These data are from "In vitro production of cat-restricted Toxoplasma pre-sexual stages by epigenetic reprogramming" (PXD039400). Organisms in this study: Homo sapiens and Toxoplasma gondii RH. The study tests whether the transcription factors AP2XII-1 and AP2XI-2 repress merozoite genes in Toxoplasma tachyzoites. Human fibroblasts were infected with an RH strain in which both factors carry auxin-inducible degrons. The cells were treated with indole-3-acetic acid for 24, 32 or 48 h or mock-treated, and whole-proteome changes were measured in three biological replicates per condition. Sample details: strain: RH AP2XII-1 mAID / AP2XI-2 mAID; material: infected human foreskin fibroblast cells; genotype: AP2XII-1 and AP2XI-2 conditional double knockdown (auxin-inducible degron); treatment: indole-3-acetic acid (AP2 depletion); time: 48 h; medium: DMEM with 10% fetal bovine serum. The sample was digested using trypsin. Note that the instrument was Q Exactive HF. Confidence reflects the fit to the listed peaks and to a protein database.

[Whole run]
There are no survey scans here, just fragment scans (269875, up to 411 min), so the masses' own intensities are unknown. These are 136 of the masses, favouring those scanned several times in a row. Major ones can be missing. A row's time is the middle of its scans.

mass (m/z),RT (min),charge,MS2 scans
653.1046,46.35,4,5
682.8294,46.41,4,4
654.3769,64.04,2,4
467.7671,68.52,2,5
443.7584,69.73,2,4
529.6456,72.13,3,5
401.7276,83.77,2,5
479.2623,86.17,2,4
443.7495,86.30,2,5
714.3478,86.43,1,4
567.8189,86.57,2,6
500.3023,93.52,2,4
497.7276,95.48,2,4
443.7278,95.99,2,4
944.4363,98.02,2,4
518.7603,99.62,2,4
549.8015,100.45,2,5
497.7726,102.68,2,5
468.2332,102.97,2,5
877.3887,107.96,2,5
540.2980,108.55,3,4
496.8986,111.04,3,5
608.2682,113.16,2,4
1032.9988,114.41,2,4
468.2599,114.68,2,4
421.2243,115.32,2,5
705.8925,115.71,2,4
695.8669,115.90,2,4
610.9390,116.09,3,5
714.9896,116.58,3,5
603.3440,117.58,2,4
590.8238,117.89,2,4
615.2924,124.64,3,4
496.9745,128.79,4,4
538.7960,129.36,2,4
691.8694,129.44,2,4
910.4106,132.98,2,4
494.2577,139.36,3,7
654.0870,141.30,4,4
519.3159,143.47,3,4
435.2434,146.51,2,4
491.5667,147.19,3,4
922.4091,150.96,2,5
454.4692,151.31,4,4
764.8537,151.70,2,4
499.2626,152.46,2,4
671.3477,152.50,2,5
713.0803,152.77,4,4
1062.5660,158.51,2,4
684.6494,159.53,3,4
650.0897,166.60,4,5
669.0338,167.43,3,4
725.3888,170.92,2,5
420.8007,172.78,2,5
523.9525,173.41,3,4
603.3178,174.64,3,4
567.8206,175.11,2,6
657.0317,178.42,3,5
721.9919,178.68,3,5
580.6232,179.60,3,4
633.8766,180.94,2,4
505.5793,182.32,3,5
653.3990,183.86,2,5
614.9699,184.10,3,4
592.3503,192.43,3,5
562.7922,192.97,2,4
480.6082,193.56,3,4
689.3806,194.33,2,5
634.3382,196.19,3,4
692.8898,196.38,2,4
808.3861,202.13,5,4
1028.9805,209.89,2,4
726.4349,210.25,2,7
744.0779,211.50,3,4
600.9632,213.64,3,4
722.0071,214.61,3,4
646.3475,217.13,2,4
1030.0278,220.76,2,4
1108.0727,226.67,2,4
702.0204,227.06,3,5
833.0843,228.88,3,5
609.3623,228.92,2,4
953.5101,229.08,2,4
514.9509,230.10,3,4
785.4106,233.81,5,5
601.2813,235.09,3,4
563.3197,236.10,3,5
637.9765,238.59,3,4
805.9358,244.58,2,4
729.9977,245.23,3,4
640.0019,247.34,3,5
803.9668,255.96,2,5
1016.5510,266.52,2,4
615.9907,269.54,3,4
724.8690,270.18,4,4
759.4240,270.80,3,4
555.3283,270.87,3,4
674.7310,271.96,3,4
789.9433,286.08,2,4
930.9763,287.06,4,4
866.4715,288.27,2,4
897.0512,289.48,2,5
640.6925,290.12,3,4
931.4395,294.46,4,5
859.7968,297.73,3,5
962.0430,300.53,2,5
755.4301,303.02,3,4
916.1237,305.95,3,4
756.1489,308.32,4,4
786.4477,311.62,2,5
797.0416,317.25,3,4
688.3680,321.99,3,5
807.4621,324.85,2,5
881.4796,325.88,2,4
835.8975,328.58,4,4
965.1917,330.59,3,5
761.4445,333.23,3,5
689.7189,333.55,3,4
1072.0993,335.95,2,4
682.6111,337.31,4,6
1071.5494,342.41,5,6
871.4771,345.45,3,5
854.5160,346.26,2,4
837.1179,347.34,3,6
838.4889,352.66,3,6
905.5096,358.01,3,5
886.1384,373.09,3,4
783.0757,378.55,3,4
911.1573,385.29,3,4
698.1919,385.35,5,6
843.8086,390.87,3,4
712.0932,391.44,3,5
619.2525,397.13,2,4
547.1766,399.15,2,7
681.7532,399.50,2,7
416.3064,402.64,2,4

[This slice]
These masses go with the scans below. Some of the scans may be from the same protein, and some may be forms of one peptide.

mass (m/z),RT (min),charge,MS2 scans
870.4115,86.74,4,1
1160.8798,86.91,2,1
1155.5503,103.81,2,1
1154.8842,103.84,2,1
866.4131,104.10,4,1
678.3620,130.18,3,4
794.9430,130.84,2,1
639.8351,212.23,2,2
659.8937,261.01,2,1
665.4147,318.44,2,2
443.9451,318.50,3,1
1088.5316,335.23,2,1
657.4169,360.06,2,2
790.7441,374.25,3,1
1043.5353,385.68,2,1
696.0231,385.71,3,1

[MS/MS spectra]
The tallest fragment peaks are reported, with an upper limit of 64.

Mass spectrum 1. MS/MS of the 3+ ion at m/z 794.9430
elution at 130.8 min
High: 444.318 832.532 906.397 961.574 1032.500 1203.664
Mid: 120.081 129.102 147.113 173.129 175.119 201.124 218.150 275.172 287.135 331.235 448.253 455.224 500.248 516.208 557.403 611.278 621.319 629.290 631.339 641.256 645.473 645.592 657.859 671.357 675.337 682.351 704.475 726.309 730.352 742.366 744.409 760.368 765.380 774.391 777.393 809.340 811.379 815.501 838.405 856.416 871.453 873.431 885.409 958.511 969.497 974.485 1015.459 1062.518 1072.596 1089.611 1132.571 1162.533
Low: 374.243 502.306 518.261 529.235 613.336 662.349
Possible peptides: unassigned
Several fragments fit a peptide of similar m/z: VTGQNQEQFLLLAK/2 at m/z 794.94, with y1+ 147.113, b2+ 201.124, y2+ 218.150, y3+ 331.235, y4+ 444.318, b5+ 500.248, y5+ 557.403, y6+ 704.475, y7+ 832.532, b8+ 885.409, y8+ 961.574

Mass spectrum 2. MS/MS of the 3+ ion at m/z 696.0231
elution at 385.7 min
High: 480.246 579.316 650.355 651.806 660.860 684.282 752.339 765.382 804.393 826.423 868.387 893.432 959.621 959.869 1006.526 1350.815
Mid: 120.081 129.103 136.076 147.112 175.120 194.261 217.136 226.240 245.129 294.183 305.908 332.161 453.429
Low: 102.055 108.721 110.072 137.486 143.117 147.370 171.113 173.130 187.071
Possible peptides: {"DPFSPFLLYLQDAVGEFK": 0.99}
From: Dense granule protein GRA14 (BN1205_091840, B6KF82, Toxoplasma gondii)
Matched peaks:
b7+: 804.393
y8+: 893.432
y7+: 765.382
y9+: 1006.526
y5+: 579.316
y6+: 650.355
y4+: 480.246
Imm-Y: 136.076
y2+: 294.183
internal PF: 245.129
Imm-F: 120.081
a3+: 332.161
y1-H2O+: 129.103
y1+: 147.112
internal PF-CO: 217.136
internal DA: 187.071
internal AV: 171.113
internal AV-CO: 143.117
Imm-E: 102.055

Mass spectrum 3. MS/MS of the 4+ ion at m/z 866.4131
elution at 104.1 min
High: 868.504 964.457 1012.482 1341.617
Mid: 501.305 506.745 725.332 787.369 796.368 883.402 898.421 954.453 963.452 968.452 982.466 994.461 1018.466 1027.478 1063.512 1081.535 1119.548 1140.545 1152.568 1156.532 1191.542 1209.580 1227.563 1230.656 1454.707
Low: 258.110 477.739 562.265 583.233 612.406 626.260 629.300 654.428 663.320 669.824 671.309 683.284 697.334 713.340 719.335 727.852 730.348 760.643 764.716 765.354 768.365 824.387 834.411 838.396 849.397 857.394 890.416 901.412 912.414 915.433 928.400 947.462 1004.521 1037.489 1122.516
Possible peptides: {"IMEDHVASVVAGEAQEENVINSQPQGTETSHR": 0.99}
From: Dense granule protein GRA14 (BN1205_091840, B6KF82, Toxoplasma gondii)
Matched peaks:
y9+: 1012.482
y12+: 1341.617
b9-H2O+: 964.457
b10+: 1081.535
b9+: 982.466
y13+: 1454.707
y11+: 1227.563
y7+: 787.369
b8+: 883.402
b11+: 1152.568
b12+: 1209.580
y10+: 1140.545
y18-H2O++: 1018.466
b10-H2O+: 1063.512
b6+: 725.332
b7+: 796.368
y22++: 1191.542
y17-H2O++: 954.453
y9++: 506.745
y9-H2O+: 994.461
y18++: 1027.478
y17++: 963.452
b17++: 898.421
b5+: 626.260
y10-H2O+: 1122.516
y8+: 915.433
a6+: 697.334
y15++: 834.411
y6+: 730.348
y13++: 727.852
y12++: 671.309
y13-NH3++: 719.335
y5+: 629.300
b13++: 669.824
internal QE: 258.110
y10-NH3++: 562.265
y16-NH3++: 890.416

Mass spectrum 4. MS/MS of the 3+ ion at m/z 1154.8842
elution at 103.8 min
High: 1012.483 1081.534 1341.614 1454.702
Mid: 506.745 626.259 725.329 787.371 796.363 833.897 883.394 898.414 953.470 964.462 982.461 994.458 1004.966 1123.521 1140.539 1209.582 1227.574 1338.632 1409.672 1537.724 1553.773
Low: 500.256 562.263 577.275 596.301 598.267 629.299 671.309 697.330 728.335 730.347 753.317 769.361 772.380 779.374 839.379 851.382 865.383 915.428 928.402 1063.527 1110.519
The same neutral mass as scan 3, in a different charge state and at about the same time. Recurring here: scan 3's y8+, y9+, y9++, y10+, y11+, y12+, y12++ and y13+.
Possible peptides: {"IMEDHVASVVAGEAQEENVINSQPQGTETSHR": 0.99}
From: Dense granule protein GRA14 (BN1205_091840, B6KF82, Toxoplasma gondii)
Matched peaks:
y9+: 1012.483
y12+: 1341.614
y13+: 1454.702
b10+: 1081.534
y11+: 1227.574
b9-H2O+: 964.462
b14+: 1409.672
b13+: 1338.632
y7+: 787.371
b6+: 725.329
b7+: 796.363
y14+: 1553.773
b9+: 982.461
b8+: 883.394
b15+: 1537.724
b12+: 1209.582
y10+: 1140.539
b5+: 626.259
b19++: 1004.966
y9-H2O+: 994.458
y9++: 506.745
y10-NH3+: 1123.521
b16++: 833.897
b17++: 898.414
a5+: 598.267
y8+: 915.428
b15++: 769.361
a6+: 697.330
b8-H2O+: 865.383
y6+: 730.347
b10-H2O+: 1063.527
y4+: 500.256
y12++: 671.309
y5+: 629.299
b12-H2O++: 596.301
y10-NH3++: 562.263

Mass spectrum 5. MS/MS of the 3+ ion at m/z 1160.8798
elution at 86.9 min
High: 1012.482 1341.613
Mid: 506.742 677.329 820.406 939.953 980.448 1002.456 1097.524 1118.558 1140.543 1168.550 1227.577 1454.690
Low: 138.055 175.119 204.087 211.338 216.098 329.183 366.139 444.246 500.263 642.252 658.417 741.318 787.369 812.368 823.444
Possible peptides: {"IM[+15.9949]EDHVASVVAGEAQEENVINSQPQGTETSHR as its M+2 isotope": 0.80, "IM[+15.9949]EDHVASVVAGEAQEEN[+0.9840]VINSQPQGTETSHR as its M+1 isotope": 0.05}
Deamidation and a 13C precursor both add about 1 Da.
From: Dense granule protein GRA14 (BN1205_091840, B6KF82, Toxoplasma gondii)
Matched peaks, assuming the first:
y9+: 1012.482
y12+: 1341.613
y13+: 1454.690
b10+: 1097.524
y10+: 1140.543
y11+: 1227.577
b9-H2O+: 980.448
b11+: 1168.550
y9++: 506.742
b6-CH4SO+: 677.329
b7+: 812.368
y7+: 787.369
b6+: 741.318
b5+: 642.252
y4+: 500.263
y1+: 175.119
internal SQ: 216.098

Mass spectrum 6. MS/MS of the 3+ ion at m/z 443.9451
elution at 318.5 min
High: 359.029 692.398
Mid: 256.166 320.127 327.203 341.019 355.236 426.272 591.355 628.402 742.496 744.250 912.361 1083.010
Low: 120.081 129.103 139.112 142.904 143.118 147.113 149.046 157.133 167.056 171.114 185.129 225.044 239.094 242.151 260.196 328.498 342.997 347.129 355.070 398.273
Possible peptides: {"VAALAVLTM[+15.9949]ALLK": 0.99}
From: Dense granule protein GRA14 (BN1205_091840, B6KF82, Toxoplasma gondii)
Matched peaks:
y6+: 692.398
b5+: 426.272
y5+: 591.355
y6-CH4SO+: 628.402
internal AALA: 327.203
internal AAL: 256.166
b4+: 355.236
internal TM[+15.9949]A: 320.127
b3+: 242.151
a2+: 143.118
b2+: 171.114
y2+: 260.196
y1+: 147.113
y1-H2O+: 129.103

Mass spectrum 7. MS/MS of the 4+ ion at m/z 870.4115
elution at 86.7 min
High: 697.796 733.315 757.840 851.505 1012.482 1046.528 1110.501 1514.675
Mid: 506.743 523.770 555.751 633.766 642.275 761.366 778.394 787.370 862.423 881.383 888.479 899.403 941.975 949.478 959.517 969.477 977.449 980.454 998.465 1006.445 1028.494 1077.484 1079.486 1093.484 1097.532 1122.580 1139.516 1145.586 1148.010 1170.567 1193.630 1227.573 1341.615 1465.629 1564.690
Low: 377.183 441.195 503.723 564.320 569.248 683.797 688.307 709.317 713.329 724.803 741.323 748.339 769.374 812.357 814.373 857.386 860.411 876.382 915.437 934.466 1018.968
Relative to scan 4, the neutral mass is about 15.99 Da heavier. Shared peaks include that scan's y7+, y8+, y9+, y9++, y11+ and y12+. Moved by the same mass: scan 4's b6+ to 741.323, b7+ to 812.357, b9+ to 998.465, b10+ to 1097.532.
Possible peptides: {"IM[+15.9949]EDHVASVVAGEAQEENVINSQPQGTETSHR": 0.90}
From: Dense granule protein GRA14 (BN1205_091840, B6KF82, Toxoplasma gondii)
Matched peaks:
y9+: 1012.482
y12+: 1341.615
b9+: 998.465
b9-H2O+: 980.454
b8+: 899.403
b10+: 1097.532
y11+: 1227.573
b8-H2O+: 881.383
y7+: 787.370
y9++: 506.743
y8+: 915.437
y18-NH3++: 1018.968
b6+: 741.323
b7+: 812.357
b14++: 713.329
b8-H2O++: 441.195
b9-CH4SO+: 934.466

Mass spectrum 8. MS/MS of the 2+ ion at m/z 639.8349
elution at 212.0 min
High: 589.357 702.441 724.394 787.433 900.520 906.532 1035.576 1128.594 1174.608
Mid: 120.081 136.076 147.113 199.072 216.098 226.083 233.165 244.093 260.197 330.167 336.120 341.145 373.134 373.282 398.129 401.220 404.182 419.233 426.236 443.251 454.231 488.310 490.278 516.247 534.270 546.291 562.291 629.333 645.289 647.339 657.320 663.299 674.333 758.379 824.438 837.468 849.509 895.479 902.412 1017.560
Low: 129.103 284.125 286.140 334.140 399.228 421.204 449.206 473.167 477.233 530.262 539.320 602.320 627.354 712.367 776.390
Possible peptides: {"NEEGFITDLLK": 0.99}
From: Dense granule protein GRA14 (BN1205_091840, B6KF82, Toxoplasma gondii)
Matched peaks:
y8+: 906.532
y9+: 1035.576
y5+: 589.357
y6+: 702.441
y7+: 849.509
y9-H2O+: 1017.560
internal ITD: 330.167
a2+: 216.098
b2+: 244.093
y4+: 488.310
y3+: 373.282
internal ITDL: 443.251
y2+: 260.197
b3+: 373.134
Imm-F: 120.081
b2-H2O+: 226.083
internal GFIT: 419.233
y1+: 147.113
internal EGF: 334.140
internal FITD: 477.233
y1-H2O+: 129.103

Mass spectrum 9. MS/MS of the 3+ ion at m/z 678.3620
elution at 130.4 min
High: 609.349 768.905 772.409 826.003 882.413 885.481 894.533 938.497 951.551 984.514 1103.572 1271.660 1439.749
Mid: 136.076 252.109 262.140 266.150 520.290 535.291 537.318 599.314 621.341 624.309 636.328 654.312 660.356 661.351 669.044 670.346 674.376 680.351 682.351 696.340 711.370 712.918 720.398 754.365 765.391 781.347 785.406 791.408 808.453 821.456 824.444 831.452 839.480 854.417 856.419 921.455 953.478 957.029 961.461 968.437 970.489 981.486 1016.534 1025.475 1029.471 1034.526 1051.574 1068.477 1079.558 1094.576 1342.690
Possible peptides: {"VQPTAPPAPASMLYPSLHR": 0.99}
From: Dense granule protein GRA14 (BN1205_091840, B6KF82, Toxoplasma gondii)
Matched peaks:
y14++: 768.905
y11+: 1271.660
y13+: 1439.749
y5+: 609.349
y6+: 772.409
y7+: 885.481
y9+: 1103.572
y13-H2O++: 711.370
y12+: 1342.690
y8+: 1016.534
b18-NH3++: 921.455
y11++: 636.328
internal PTAPPA: 535.291
Imm-Y: 136.076
internal APP: 266.150

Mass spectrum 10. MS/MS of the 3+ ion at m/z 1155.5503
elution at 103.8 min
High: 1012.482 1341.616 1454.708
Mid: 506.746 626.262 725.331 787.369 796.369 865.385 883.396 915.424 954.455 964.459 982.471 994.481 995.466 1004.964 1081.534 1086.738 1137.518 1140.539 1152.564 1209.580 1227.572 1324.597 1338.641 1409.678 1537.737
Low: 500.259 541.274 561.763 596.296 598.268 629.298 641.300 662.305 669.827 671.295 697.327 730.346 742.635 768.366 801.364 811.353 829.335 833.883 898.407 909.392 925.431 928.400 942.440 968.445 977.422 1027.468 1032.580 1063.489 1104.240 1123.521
Possible peptides: {"IMEDHVASVVAGEAQEENVINSQPQGTETSHR as its M+2 isotope": 0.95}
From: Dense granule protein GRA14 (BN1205_091840, B6KF82, Toxoplasma gondii)
Matched peaks:
y9+: 1012.482
y12+: 1341.616
y13+: 1454.708
b10+: 1081.534
y11+: 1227.572
b13+: 1338.641
b9-H2O+: 964.459
y10+: 1140.539
b11+: 1152.564
y7+: 787.369
b6+: 725.331
b15+: 1537.737
b14+: 1409.678
b9+: 982.471
y12-NH3+: 1324.597
b19++: 1004.964
b7+: 796.369
b12+: 1209.580
b5+: 626.262
y9-NH3+: 995.466
y9++: 506.746
b8+: 883.396
y8+: 915.424
b8-H2O+: 865.385
y17-H2O++: 954.455
y9-H2O+: 994.481
y18++: 1027.468
y10-NH3+: 1123.521
b16++: 833.883
a5+: 598.268
b17++: 898.407
y10-H2O++: 561.763
y4+: 500.259
y5+: 629.298
y6+: 730.346
b13++: 669.827
b10++: 541.274
y12-H2O++: 662.305
b12-H2O++: 596.296

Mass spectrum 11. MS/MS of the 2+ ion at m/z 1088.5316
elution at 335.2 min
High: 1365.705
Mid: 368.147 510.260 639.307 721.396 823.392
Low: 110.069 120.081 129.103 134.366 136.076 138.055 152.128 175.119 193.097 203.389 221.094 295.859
Possible peptides: none found

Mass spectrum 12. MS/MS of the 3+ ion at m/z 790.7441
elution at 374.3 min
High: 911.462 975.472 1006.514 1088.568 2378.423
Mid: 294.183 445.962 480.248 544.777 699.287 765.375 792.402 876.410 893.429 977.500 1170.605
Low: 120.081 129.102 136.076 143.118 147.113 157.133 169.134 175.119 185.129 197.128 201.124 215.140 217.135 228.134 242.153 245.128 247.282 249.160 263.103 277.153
Against scan 2, the neutral mass is about 284.16 Da heavier. Recurring here: that scan's y1+, y2+, y4+, y7+, y8+ and y9+. Shifted by that mass: that scan's b7+ to 1088.568 (b9+ here).
Possible peptides: {"QRDPFSPFLLYLQDAVGEFK": 0.90}
From: Dense granule protein GRA14 (BN1205_091840, B6KF82, Toxoplasma gondii)
Matched peaks:
b8+: 975.472
y9+: 1006.514
b9+: 1088.568
y8+: 893.429
y7+: 765.375
y17-NH3++: 977.500
y8-NH3+: 876.410
y4+: 480.248
b9++: 544.777
y2+: 294.183
Imm-F: 120.081
Imm-Y: 136.076
internal PF: 245.128
y1-H2O+: 129.102
y2-NH3+: 277.153
y1+: 147.113
internal PF-CO: 217.135
internal AVG: 228.134
internal LQ: 242.153

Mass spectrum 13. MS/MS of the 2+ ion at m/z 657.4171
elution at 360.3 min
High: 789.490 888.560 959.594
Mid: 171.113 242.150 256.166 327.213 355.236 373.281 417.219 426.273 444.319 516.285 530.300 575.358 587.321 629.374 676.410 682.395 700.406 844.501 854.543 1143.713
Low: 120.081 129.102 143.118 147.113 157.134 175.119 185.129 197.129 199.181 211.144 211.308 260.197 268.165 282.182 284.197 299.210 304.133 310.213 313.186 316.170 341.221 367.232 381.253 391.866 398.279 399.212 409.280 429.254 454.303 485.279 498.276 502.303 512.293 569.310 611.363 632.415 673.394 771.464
Relative to scan 6, the neutral mass is about 15.99 Da lighter. Recurring here: scan 6's b2+, b3+, b4+, b5+, y1+ and y2+. Moved by the same mass: scan 6's y5+ to 575.358, y6+ to 676.410.
Possible peptides: {"VAALAVLTMALLK": 0.99}
From: Dense granule protein GRA14 (BN1205_091840, B6KF82, Toxoplasma gondii)
Matched peaks:
y9+: 959.594
y8+: 888.560
y7+: 789.490
y6+: 676.410
y11+: 1143.713
b3+: 242.150
b2+: 171.113
internal LTMA: 417.219
b4+: 355.236
y4+: 444.319
internal AAL: 256.166
y5+: 575.358
b5+: 426.273
y3+: 373.281
internal TMA: 304.133
a2+: 143.118
internal LAV: 284.197
internal AL: 185.129
y2+: 260.197
a5+: 398.279
internal AL-CO: 157.134
y1+: 147.113
internal MALL: 429.254
y1-H2O+: 129.102
internal MAL: 316.170

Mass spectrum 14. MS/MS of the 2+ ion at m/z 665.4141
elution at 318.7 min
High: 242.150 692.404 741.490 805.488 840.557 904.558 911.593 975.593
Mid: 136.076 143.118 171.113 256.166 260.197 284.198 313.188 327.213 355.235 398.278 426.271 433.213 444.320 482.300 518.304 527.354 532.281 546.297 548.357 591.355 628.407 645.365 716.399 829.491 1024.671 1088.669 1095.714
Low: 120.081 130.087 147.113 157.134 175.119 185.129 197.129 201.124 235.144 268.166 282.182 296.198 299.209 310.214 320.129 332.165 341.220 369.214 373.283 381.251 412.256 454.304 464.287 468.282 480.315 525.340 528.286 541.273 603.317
The same neutral mass as scan 6, in a different charge state and at about the same time. Shared peaks include that scan's b2+, b3+, b4+, b5+, y1+, y2+, y5+ and y6+.
Possible peptides: {"VAALAVLTM[+15.9949]ALLK": 0.99}
From: Dense granule protein GRA14 (BN1205_091840, B6KF82, Toxoplasma gondii)
Matched peaks:
y9+: 975.593
y9-CH4SO+: 911.593
y7+: 805.488
y8+: 904.558
y8-CH4SO+: 840.557
y7-CH4SO+: 741.490
y6+: 692.404
b3+: 242.150
y6-CH4SO+: 628.407
b2+: 171.113
b5+: 426.271
y11-CH4SO+: 1095.714
y10+: 1088.669
internal AAL: 256.166
internal LTM[+15.9949]A: 433.213
b4+: 355.235
y5-CH4SO+: 527.354
y5+: 591.355
y2+: 260.197
y4+: 444.320
a5+: 398.278
a2+: 143.118
internal LAV: 284.198
internal AL: 185.129
y3+: 373.283
internal TM[+15.9949]A: 320.129
internal AL-CO: 157.134
b6+: 525.340
y1+: 147.113
internal M[+15.9949]AL: 332.165
y1-NH3+: 130.087

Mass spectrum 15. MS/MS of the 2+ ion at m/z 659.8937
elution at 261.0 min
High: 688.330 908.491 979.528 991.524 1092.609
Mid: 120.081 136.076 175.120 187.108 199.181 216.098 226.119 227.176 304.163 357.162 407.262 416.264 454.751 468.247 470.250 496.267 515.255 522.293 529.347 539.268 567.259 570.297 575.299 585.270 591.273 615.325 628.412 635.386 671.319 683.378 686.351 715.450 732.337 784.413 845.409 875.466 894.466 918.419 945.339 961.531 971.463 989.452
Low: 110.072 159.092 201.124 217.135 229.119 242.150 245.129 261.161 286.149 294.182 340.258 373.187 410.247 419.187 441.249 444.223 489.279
Possible peptides: {"LLIAPQLEFFK": 0.99}
From: Cap-specific mRNA (nucleoside-2'-O-)-methyltransferase 1 (BN1205_052240, V4Z3U7, Toxoplasma gondii)
Matched peaks:
y7+: 908.491
y9+: 1092.609
y8+: 979.528
y5+: 683.378
b2+: 227.176
a2+: 199.181
y7++: 454.751
Imm-F: 120.081
y4+: 570.297
internal PQLE: 468.247
b3+: 340.258
y3+: 441.249
y2+: 294.182

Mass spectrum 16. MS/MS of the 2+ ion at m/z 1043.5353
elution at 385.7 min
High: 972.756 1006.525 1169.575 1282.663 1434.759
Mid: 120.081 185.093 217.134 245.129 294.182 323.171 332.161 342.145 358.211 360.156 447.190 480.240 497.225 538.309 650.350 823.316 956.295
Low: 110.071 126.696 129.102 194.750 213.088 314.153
Same neutral mass as scan 2, in a different charge state and at about the same time. Shared peaks include that scan's y2+, y4+, y6+ and y9+.
Possible peptides: {"DPFSPFLLYLQDAVGEFK": 0.99}
From: Dense granule protein GRA14 (BN1205_091840, B6KF82, Toxoplasma gondii)
Matched peaks:
y11+: 1282.663
y10+: 1169.575
y9+: 1006.525
y6+: 650.350
y4+: 480.240
internal PFL: 358.211
b3+: 360.156
b4+: 447.190
b3-H2O+: 342.145
internal PF: 245.129
a3+: 332.161
Imm-F: 120.081
y2+: 294.182
internal PF-CO: 217.134
a2+: 185.093
b2+: 213.088
y1-H2O+: 129.102

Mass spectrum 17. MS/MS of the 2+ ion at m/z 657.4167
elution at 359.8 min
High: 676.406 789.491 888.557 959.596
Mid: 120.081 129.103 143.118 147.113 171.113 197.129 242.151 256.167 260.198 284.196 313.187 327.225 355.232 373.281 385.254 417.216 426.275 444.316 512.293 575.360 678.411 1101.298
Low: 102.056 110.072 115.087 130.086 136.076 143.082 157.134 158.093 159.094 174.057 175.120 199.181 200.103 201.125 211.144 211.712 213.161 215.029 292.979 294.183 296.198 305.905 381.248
Same precursor as scan 13. Shared peaks include that scan's y2+, y3+, y4+, y5+, y6+, y7+, y8+ and y9+.
Possible peptides: {"VAALAVLTMALLK": 0.99}
From: Dense granule protein GRA14 (BN1205_091840, B6KF82, Toxoplasma gondii)
Matched peaks:
y9+: 959.596
y7+: 789.491
y6+: 676.406
y8+: 888.557
b3+: 242.151
b2+: 171.113
y5+: 575.360
b5+: 426.275
internal AAL: 256.167
internal LTMA: 417.216
y3+: 373.281
a2+: 143.118
y4+: 444.316
b4+: 355.232
y2+: 260.198
y1+: 147.113
internal LAV: 284.196
y1-H2O+: 129.103
internal VL: 213.161
y1-NH3+: 130.086
internal AA: 143.082
internal AA-CO: 115.087

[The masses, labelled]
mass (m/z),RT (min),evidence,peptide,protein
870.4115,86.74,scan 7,IM[+15.9949]EDHVASVVAGEAQEENVINSQPQGTETSHR,Dense granule protein GRA14 (B6KF82)
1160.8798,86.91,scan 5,IM[+15.9949]EDHVASVVAGEAQEENVINSQPQGTETSHR as its M+2 isotope (uncertain),Dense granule protein GRA14 (B6KF82)
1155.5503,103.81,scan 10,IMEDHVASVVAGEAQEENVINSQPQGTETSHR as its M+2 isotope,Dense granule protein GRA14 (B6KF82)
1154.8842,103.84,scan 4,IMEDHVASVVAGEAQEENVINSQPQGTETSHR,Dense granule protein GRA14 (B6KF82)
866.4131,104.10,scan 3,IMEDHVASVVAGEAQEENVINSQPQGTETSHR,Dense granule protein GRA14 (B6KF82)
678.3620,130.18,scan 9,VQPTAPPAPASMLYPSLHR,Dense granule protein GRA14 (B6KF82)
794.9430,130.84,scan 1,not assigned,-
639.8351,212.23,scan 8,NEEGFITDLLK,Dense granule protein GRA14 (B6KF82)
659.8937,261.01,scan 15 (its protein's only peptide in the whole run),LLIAPQLEFFK,Cap-specific mRNA (nucleoside-2'-O-)-methyltransferase 1 (V4Z3U7) (rests on one peptide)
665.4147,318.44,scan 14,VAALAVLTM[+15.9949]ALLK,Dense granule protein GRA14 (B6KF82)
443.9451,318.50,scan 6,VAALAVLTM[+15.9949]ALLK,Dense granule protein GRA14 (B6KF82)
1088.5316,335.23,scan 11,not assigned,-
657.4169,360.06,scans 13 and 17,VAALAVLTMALLK,Dense granule protein GRA14 (B6KF82)
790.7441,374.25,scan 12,QRDPFSPFLLYLQDAVGEFK,Dense granule protein GRA14 (B6KF82)
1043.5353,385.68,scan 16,DPFSPFLLYLQDAVGEFK,Dense granule protein GRA14 (B6KF82)
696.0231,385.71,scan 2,DPFSPFLLYLQDAVGEFK,Dense granule protein GRA14 (B6KF82)

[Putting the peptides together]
- Scans 2, 3, 4, 5, 6, 7, 8, 9, 10, 12, 13, 14, 16 and 17: 6 peptides of Dense granule protein GRA14 (BN1205_091840, B6KF82, Toxoplasma gondii). These scans cover residues 145-155, 212-263, 293-305 and 382-400 of its 408 residues.